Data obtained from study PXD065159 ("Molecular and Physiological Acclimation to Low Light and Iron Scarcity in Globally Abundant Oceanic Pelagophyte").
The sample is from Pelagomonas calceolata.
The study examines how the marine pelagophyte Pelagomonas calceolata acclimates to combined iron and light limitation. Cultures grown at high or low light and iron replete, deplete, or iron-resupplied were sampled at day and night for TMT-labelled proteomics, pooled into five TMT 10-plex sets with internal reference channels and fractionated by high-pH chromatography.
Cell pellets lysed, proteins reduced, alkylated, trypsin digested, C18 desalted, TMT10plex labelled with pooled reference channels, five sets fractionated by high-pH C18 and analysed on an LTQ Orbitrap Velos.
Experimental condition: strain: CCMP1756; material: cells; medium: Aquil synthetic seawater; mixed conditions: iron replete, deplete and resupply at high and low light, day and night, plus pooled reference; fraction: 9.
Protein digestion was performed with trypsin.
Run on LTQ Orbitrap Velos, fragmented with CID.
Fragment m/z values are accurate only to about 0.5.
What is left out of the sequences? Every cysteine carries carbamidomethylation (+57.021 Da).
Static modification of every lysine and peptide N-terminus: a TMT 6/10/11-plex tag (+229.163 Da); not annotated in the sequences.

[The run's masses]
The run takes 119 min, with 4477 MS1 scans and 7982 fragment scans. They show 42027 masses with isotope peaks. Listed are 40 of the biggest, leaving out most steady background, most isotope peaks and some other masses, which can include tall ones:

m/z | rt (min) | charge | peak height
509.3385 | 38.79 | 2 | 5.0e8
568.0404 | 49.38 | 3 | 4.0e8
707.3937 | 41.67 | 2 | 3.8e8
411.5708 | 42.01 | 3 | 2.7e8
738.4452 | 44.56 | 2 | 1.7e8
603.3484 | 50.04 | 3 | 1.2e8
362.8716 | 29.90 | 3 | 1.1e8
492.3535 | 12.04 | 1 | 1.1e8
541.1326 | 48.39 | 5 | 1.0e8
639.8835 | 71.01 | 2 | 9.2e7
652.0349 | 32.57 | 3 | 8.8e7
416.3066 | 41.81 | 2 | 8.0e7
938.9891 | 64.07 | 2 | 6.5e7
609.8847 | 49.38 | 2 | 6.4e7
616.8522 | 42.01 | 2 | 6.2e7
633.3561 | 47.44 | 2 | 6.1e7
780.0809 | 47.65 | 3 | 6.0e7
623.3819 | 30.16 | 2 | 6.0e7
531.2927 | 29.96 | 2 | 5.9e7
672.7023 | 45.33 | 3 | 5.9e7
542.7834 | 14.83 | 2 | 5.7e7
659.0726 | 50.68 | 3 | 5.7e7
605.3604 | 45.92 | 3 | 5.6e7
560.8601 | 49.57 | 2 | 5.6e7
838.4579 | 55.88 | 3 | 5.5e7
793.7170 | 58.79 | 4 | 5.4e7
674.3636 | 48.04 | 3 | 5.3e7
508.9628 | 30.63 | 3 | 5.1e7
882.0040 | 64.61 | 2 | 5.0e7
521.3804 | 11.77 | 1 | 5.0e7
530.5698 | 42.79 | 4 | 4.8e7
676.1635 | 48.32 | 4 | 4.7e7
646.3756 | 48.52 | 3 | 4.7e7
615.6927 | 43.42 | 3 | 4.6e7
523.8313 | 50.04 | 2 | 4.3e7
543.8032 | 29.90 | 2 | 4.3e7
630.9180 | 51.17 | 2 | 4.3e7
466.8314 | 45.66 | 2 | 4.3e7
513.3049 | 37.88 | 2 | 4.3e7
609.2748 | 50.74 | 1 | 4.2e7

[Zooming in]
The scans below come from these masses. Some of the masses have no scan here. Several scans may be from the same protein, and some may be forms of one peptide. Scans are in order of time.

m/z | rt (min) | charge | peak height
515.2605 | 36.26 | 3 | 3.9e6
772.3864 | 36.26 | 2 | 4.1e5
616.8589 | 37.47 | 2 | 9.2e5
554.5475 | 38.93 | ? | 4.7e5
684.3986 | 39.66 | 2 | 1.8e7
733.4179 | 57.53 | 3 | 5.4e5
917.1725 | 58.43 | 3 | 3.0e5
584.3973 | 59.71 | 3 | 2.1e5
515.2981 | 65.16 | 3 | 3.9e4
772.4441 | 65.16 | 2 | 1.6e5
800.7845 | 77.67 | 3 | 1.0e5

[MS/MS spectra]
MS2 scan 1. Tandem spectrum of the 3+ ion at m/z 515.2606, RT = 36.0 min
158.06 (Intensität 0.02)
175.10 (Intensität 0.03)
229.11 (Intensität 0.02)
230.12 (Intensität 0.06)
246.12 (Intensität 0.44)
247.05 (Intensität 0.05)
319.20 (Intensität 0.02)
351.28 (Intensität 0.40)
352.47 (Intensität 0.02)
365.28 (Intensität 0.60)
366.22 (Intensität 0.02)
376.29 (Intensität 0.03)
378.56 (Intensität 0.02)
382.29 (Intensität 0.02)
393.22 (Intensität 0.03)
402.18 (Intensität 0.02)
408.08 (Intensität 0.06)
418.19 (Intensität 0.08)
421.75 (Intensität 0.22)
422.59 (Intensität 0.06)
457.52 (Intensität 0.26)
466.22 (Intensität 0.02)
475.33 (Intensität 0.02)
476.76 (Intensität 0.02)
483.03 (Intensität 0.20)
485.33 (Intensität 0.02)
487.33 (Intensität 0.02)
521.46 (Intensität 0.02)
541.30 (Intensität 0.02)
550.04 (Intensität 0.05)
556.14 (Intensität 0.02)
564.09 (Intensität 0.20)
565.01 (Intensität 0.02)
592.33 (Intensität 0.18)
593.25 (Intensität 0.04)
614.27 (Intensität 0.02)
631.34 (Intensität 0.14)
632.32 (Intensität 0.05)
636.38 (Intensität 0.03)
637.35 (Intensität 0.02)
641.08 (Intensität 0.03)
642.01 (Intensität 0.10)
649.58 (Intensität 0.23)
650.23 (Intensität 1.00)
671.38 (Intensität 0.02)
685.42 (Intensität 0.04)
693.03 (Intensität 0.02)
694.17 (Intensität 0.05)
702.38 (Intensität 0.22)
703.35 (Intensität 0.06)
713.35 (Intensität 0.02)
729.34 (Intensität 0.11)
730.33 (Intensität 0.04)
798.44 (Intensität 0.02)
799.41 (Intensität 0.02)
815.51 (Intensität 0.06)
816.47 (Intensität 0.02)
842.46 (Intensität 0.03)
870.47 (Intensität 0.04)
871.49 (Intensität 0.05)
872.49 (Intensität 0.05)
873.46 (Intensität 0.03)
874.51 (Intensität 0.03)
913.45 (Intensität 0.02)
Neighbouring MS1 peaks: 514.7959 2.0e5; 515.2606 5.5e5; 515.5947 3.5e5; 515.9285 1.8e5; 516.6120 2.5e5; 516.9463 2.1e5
Peak identities: 175.10 = y1+ +R; 246.12 = y2+ +A; 418.19 = y4+ +GD; 631.34 = y6+ +NV; 702.38 = y7+ +A; 815.51 = y8+ +L; 729.34 = b4+; 365.28 = b4++; 842.46 = b5+ +L; 421.75 = b5++; 913.45 = b6+ +A; 457.52 = b6++; 564.09 = b8++ +NV; 650.23 = b10++ +GD; 229.11 = y2-NH3+; 614.27 = y6-NH3+; 632.32 = y6+ M+1; 703.35 = y7+ M+1; 730.33 = b4+ M+1; 816.47 = y8+ M+1
Candidate: MCAHLANVGDAR
Assignment confidence: 99%

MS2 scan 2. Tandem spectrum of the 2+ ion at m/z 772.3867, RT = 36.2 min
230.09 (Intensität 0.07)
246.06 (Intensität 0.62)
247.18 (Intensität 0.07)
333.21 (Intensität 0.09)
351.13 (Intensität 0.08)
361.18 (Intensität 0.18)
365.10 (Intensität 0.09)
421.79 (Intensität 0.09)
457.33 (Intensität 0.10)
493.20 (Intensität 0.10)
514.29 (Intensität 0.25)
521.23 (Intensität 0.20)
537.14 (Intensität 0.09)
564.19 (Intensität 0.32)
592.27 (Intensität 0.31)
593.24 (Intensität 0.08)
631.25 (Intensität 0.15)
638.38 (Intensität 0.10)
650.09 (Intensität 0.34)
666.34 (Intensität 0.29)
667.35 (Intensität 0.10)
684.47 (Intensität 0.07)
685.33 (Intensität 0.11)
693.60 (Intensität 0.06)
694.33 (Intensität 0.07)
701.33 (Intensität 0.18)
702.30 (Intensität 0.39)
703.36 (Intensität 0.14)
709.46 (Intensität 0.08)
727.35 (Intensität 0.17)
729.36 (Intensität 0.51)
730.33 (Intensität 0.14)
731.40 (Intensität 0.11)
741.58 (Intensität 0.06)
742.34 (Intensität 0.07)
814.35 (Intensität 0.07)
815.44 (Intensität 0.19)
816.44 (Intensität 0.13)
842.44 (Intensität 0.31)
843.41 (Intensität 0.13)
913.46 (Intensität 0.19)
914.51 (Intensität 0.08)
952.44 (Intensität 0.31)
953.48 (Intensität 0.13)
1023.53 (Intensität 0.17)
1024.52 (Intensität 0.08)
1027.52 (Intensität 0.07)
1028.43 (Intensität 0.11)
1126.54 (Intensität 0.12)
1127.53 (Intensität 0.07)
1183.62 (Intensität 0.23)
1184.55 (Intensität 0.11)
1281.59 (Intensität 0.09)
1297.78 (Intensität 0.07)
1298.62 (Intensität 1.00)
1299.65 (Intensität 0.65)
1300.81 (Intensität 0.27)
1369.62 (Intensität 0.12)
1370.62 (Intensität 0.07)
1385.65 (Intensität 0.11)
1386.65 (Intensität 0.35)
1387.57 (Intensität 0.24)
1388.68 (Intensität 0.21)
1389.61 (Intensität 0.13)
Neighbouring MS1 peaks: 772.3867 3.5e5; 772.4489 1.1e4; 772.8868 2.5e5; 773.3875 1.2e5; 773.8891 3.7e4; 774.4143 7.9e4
Same neutral mass as scan 1, at another charge and at about the same time. Shared peaks include that scan's b5+, b6+, b6++, b10++, y2+, y6+, y7+ and y8+.
Peak identities: 246.06 = y2+ +AR; 631.25 = y6+; 702.30 = y7+ +A; 815.44 = y8+ +L; 952.44 = y9+ +H; 1023.53 = y10+ +A; 521.23 = b2+ +MC; 592.27 = b3+ +A; 729.36 = b4+ +H; 842.44 = b5+ +L; 913.46 = b6+ +A; 457.33 = b6++; 1027.52 = b7+ +N; 514.29 = b7++; 1126.54 = b8+ +V; 1298.62 = b10+ +GD; 650.09 = b10++; 1369.62 = b11+ +A; 684.47 = y7-H2O+; 1281.59 = b10-NH3+; 333.21 = a1+; 493.20 = a2+; 564.19 = a3+; 701.33 = a4+; 814.35 = a5+; 361.18 = y3+ or b1+; 685.33 = y7-NH3+ or b11++; 1183.62 = b9+ or y11+; 593.24 = b3+ M+1; 703.36 = y7+ M+1; 730.33 = b4+ M+1; 816.44 = y8+ M+1; 843.41 = b5+ M+1; 914.51 = b6+ M+1; 953.48 = y9+ M+1; 1024.52 = y10+ M+1; 1127.53 = b8+ M+1; 1299.65 = b10+ M+1; 1370.62 = b11+ M+1
Candidate: MCAHLANVGDAR
Assignment confidence: 99%

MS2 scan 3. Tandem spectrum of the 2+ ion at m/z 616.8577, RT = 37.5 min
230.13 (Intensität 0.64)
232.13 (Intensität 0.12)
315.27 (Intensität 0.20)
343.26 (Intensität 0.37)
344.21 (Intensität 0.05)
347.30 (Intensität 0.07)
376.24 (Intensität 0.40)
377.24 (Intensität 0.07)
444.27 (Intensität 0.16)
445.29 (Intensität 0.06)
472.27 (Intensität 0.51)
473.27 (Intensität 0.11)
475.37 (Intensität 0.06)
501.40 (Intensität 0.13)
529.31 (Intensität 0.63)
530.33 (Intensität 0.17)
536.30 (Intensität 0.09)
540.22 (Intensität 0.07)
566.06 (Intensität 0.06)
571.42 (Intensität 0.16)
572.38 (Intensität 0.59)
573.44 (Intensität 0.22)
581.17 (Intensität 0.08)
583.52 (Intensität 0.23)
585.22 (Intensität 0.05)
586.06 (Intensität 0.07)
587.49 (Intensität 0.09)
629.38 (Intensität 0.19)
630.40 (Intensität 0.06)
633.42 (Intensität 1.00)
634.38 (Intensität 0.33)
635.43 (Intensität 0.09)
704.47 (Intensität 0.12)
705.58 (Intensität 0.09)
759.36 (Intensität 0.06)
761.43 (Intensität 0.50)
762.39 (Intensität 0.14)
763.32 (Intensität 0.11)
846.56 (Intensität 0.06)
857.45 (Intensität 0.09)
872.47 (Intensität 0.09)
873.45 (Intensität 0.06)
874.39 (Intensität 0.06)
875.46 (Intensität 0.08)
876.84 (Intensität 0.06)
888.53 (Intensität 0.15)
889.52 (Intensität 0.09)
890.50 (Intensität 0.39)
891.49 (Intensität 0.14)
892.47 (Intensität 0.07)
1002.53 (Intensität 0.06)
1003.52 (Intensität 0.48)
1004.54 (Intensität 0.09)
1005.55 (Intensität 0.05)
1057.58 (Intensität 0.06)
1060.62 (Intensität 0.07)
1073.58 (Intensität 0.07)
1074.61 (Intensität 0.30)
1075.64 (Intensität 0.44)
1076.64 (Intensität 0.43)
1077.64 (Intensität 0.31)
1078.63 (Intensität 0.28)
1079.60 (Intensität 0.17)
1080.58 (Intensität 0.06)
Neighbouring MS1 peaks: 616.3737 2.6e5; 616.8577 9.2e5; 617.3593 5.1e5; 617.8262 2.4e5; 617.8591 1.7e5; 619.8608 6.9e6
Peak identities: 376.24 = y1+ +K; 536.30 = y2+ +C; 633.42 = y3+ +P; 704.47 = y4+ +A; 761.43 = y5+ +G; 890.50 = y6+ +E; 343.26 = b1+ +L; 472.27 = b2+ +E; 529.31 = b3+ +G; 857.45 = b6+ +APC; 872.47 = y6-H2O+; 315.27 = a1+; 444.27 = a2+; 501.40 = a3+; 377.24 = y1+ M+1; 473.27 = b2+ M+1; 530.33 = b3+ M+1; 634.38 = y3+ M+1; 762.39 = y5+ M+1; 891.49 = y6+ M+1
Candidate: LEGAPCK
Assignment confidence: 99%

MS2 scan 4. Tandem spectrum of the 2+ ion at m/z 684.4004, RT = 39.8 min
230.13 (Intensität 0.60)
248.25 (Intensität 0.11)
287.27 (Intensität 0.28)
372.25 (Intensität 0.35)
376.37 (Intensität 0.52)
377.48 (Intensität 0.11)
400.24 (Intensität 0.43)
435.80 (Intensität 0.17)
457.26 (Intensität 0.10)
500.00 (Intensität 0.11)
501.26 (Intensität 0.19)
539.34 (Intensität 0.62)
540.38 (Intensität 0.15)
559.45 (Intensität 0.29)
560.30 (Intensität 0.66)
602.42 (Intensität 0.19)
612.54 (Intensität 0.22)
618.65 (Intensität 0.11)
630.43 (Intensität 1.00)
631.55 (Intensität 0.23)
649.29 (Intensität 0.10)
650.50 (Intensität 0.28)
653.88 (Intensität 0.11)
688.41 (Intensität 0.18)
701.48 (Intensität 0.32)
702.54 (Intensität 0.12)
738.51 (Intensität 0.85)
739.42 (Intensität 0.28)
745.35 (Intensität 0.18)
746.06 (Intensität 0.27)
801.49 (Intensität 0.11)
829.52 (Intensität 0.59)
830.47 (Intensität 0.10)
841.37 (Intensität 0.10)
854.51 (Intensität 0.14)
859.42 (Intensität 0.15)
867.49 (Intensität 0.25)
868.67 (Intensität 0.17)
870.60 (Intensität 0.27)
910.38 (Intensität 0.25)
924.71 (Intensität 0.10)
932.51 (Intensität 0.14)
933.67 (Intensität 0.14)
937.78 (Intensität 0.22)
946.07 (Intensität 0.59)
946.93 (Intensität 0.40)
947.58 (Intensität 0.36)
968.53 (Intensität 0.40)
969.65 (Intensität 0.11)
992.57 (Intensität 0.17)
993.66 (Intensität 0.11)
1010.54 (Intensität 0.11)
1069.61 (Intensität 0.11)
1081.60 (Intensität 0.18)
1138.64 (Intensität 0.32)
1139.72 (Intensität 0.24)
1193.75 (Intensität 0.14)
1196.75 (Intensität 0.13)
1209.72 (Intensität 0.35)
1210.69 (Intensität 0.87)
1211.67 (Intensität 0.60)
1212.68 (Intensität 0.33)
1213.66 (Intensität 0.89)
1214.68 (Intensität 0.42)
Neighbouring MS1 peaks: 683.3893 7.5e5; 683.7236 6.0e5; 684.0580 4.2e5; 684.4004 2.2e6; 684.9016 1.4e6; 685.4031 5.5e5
Peak identities: 376.37 = y1+ +K; 539.34 = y2+ +Y; 738.51 = y4+ +AQ; 867.49 = y5+ +E; 968.53 = y6+ +T; 1081.60 = y7+ +L; 287.27 = b1+ +G; 400.24 = b2+ +L; 501.26 = b3+ +T; 630.43 = b4+ +E; 701.48 = b5+ +A; 829.52 = b6+ +Q; 992.57 = b7+ +Y; 372.25 = a2+; 602.42 = a4+; 801.49 = a6+; 377.48 = y1+ M+1; 540.38 = y2+ M+1; 631.55 = b4+ M+1; 702.54 = b5+ M+1; 739.42 = y4+ M+1; 830.47 = b6+ M+1; 868.67 = y5+ M+1; 969.65 = y6+ M+1; 993.66 = b7+ M+1
Candidate: GLTEAQYK
Assignment confidence: 99%

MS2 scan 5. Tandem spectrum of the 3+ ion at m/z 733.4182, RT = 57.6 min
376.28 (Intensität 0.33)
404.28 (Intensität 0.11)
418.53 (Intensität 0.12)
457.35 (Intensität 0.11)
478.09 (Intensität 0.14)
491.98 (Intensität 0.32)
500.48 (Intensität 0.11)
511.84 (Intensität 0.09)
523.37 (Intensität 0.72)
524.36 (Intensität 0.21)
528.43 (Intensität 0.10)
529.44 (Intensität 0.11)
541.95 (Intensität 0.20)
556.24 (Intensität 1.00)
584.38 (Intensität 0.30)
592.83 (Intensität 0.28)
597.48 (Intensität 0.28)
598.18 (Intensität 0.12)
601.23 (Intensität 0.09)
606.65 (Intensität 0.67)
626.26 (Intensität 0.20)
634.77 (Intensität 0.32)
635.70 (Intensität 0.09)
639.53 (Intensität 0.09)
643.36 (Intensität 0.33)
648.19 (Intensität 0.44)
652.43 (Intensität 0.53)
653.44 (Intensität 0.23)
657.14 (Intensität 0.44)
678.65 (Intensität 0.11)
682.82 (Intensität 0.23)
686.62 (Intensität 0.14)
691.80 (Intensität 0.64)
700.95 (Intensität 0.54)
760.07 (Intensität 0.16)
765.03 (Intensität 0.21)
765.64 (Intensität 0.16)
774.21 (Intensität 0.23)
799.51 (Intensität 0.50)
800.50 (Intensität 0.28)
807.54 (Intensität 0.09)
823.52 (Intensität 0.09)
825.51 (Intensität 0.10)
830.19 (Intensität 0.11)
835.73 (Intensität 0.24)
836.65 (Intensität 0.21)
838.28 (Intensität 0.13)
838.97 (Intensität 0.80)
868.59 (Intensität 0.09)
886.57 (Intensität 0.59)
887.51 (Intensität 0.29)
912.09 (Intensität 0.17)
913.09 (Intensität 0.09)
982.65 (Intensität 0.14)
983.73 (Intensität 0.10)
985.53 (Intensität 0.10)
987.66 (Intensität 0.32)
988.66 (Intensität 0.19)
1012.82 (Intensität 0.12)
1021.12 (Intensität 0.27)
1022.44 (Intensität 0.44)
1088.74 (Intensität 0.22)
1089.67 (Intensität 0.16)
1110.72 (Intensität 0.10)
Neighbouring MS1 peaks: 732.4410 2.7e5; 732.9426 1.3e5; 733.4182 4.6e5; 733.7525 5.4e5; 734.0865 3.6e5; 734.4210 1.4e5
Peak identities: 376.28 = y1+ +K; 523.37 = y2+ +F; 652.43 = y3+ +E; 799.51 = y4+ +F; 886.57 = y5+ +S; 987.66 = y6+ +T; 1088.74 = y7+ +T; 457.35 = b2+ +AR; 528.43 = b3+ +A; 418.53 = b6++ +PPI; 982.65 = b7+ +F; 491.98 = b7++; 1110.72 = b8+ +Q; 556.24 = b8++; 606.65 = b9++ +T; 657.14 = b10++ +T; 774.21 = b12++ +SF; 912.09 = b14++ +EF; 500.48 = a3+; 597.48 = a4+ or b9-H2O++; 524.36 = y2+ M+1; 653.44 = y3+ M+1; 800.50 = y4+ M+1; 887.51 = y5+ M+1; 983.73 = b7+ M+1; 988.66 = y6+ M+1; 1089.67 = y7+ M+1
Candidate: ARAPPIFQTTSFEFK
Assignment confidence: 99%

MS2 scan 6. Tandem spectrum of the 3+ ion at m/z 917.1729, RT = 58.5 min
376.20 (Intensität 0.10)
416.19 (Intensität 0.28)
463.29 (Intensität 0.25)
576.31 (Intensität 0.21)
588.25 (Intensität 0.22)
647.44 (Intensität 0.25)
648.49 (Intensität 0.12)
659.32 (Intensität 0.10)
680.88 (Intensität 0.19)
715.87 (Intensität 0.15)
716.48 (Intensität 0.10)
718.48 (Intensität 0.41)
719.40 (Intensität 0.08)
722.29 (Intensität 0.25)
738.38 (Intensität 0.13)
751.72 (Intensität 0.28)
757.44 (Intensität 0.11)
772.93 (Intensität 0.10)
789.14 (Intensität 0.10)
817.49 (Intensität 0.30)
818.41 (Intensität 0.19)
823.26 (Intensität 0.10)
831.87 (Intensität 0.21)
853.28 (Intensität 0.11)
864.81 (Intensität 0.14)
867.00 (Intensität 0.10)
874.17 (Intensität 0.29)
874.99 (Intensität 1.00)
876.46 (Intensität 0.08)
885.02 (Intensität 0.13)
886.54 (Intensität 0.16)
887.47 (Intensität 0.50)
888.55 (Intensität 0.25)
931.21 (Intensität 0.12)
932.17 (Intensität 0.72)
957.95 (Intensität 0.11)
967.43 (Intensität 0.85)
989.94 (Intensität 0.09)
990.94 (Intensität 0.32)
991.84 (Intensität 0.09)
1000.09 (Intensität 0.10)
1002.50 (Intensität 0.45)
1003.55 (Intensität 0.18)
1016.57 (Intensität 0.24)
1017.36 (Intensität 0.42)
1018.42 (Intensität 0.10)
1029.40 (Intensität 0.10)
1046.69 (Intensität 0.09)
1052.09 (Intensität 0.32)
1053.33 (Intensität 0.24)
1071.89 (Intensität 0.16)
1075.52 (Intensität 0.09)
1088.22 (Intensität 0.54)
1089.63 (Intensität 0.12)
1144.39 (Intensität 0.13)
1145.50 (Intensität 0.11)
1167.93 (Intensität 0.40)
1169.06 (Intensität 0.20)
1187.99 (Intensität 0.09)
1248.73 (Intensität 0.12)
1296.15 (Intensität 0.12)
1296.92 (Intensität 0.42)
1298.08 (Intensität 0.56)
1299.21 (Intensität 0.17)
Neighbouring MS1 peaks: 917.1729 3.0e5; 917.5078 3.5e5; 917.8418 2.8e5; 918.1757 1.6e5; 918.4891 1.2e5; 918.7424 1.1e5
Peak identities: 376.20 = y1+ +K; 463.29 = y2+ +S; 576.31 = y3+ +L; 647.44 = y4+ +A; 718.48 = y5+ +A; 817.49 = y6+ +V; 888.55 = y7+ +A; 1248.73 = y10+ +CAE; 874.99 = y13++ +KAA; 932.17 = y14++ +D; 1167.93 = y19++; 416.19 = b2+ +AD; 588.25 = b4+ +AT; 659.32 = b5+ +A; 887.47 = b7+ +LD; 1002.50 = b8+ +D; 715.87 = b10++ +KA; 751.72 = b11++ +A; 831.87 = b12++ +C; 867.00 = b13++ +A; 967.43 = b15++ +EA; 1016.57 = b16++ +V; 1052.09 = b17++ +A; 1144.39 = b19++ +AL; 957.95 = b15-H2O++; 648.49 = y4+ M+1; 719.40 = y5+ M+1; 818.41 = y6+ M+1; 1003.55 = b8+ M+1
Candidate: ADATALDDKAACAEAVAALSK
Assignment confidence: 99%

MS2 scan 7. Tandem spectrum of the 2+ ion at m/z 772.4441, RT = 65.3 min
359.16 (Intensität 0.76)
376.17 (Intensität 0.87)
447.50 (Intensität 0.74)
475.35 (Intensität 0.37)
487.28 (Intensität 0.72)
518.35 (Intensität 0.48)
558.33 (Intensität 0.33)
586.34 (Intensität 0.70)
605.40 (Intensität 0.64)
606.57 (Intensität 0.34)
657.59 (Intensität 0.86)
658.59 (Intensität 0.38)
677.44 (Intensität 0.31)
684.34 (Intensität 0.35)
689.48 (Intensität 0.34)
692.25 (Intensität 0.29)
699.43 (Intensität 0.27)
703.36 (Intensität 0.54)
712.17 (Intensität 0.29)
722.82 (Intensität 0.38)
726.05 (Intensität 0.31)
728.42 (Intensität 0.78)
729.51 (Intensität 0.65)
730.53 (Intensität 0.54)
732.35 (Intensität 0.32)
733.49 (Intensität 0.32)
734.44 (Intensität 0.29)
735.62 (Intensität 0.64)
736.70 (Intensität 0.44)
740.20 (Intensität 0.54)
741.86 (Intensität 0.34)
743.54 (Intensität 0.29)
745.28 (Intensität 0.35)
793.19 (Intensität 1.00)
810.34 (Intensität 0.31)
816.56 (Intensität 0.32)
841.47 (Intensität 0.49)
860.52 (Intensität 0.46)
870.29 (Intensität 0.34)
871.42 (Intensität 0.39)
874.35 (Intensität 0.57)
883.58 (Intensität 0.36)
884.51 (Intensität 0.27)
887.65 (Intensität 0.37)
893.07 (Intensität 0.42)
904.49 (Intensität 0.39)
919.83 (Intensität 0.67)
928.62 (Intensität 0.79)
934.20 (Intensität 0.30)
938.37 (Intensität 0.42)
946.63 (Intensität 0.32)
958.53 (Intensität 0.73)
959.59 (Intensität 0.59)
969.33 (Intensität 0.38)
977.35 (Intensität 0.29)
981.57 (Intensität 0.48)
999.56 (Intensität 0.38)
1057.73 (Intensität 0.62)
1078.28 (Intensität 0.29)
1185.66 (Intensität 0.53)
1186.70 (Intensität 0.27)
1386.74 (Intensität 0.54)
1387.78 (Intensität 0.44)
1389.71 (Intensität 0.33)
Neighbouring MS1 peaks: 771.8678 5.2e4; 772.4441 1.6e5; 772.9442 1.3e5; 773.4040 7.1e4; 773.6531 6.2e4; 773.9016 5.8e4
Peak identities: 703.36 = y6+; 816.56 = y7+ +L; 887.65 = y8+ +A; 958.53 = y9+ +A; 1057.73 = y10+ +V; 1185.66 = y11+ +Q; 487.28 = b2+ +EQ; 586.34 = b3+ +V; 728.42 = b5+ +AA; 841.47 = b6+ +L; 928.62 = b7+ +S; 999.56 = b8+ +A; 981.57 = b8-H2O+; 558.33 = a3+; 359.16 = y3+ or b1+; 1186.70 = y11+ M+1
Candidate: EQVAALSAWLAR
Assignment confidence: 99%

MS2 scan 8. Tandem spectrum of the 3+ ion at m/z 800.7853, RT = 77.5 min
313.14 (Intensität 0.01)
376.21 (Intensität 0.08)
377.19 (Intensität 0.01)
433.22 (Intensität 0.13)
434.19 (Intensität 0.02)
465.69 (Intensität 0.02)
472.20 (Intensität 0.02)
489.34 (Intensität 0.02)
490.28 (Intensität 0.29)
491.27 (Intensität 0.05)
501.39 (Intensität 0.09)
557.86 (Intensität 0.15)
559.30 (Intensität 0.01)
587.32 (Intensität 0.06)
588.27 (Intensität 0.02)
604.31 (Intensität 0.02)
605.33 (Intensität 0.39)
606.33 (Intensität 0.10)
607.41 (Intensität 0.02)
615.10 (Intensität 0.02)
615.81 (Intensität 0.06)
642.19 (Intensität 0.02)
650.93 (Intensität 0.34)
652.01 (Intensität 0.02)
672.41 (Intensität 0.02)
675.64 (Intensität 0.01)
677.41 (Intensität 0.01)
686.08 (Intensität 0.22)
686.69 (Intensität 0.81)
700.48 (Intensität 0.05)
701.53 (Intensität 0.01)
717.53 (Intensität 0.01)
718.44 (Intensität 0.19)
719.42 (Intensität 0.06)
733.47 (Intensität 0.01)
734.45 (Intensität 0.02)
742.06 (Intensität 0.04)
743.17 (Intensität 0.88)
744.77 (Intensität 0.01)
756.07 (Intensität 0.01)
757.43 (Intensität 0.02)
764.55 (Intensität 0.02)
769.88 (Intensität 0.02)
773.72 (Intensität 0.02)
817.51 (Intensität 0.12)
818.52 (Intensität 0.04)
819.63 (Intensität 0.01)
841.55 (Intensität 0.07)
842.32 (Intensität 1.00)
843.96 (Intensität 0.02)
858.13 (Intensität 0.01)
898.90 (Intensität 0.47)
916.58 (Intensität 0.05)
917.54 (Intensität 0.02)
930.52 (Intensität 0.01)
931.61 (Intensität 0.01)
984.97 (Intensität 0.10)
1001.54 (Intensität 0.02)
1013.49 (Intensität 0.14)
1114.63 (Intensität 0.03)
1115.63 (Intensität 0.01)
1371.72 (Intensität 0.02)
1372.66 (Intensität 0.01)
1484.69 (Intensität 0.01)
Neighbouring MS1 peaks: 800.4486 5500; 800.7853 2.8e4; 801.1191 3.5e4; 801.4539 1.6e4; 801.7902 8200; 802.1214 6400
Peak identities: 376.21 = y1+ +K; 433.22 = y2+ +G; 490.28 = y3+ +G; 605.33 = y4+ +D; 718.44 = y5+ +L; 817.51 = y6+ +V; 916.58 = y7+ +V; 465.69 = b7++; 501.39 = b8++ +A; 1114.63 = b9+ +I; 557.86 = b9++; 615.81 = b10++ +D; 650.93 = b11++ +A; 1371.72 = b12+ +A; 686.69 = b12++; 743.17 = b13++ +L; 842.32 = b15++ +VV; 898.90 = b16++ +L; 984.97 = b18++ +DG; 1013.49 = b19++ +G; 587.32 = y4-H2O+; 377.19 = y1+ M+1; 434.19 = y2+ M+1; 491.27 = y3+ M+1; 588.27 = y4-H2O+ M+1; 606.33 = y4+ M+1; 719.42 = y5+ M+1; 818.52 = y6+ M+1; 917.54 = y7+ M+1; 1115.63 = b9+ M+1; 1372.66 = b12+ M+1
Candidate: TAQAAEEAIDAALVVLDGGK
Assignment confidence: 99%

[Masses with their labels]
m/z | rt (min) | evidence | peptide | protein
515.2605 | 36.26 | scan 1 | MCAHLANVGDAR | O-acetylhomoserine aminocarboxypropyltransferase (A0A8J2X287)
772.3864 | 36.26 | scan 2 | MCAHLANVGDAR | O-acetylhomoserine aminocarboxypropyltransferase (A0A8J2X287)
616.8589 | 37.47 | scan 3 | LEGAPCK | O-acetylhomoserine aminocarboxypropyltransferase (A0A8J2X287)
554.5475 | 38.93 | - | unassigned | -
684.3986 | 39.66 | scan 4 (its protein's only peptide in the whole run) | GLTEAQYK | Uncharacterized protein (A0A7S3ZW62) (rests on one peptide)
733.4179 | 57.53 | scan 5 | ARAPPIFQTTSFEFK | O-acetylhomoserine aminocarboxypropyltransferase (A0A8J2X287)
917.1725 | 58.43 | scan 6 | ADATALDDKAACAEAVAALSK | GST N-terminal domain-containing protein (A0A8J2SYD1)
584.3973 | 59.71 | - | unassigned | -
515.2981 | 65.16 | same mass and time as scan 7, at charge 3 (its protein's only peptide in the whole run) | EQVAALSAWLAR | Argininosuccinate lyase (A0A7S4E734) (rests on one peptide)
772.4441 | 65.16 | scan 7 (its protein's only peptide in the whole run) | EQVAALSAWLAR | Argininosuccinate lyase (A0A7S4E734) (rests on one peptide)
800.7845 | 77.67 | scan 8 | TAQAAEEAIDAALVVLDGGK | GST N-terminal domain-containing protein (A0A8J2SYD1)

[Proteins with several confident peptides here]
- Scans 1, 2, 3 and 5: 3 peptides of O-acetylhomoserine aminocarboxypropyltransferase (PECAL_5P19090, A0A8J2X287). These scans cover residues 42-56, 92-98 and 415-426 of its 480 residues.
- Scans 6 and 8: 2 peptides of GST N-terminal domain-containing protein (PECAL_5P06800, A0A8J2SYD1). These scans cover residues 296-316 and 341-360 of its 420 residues.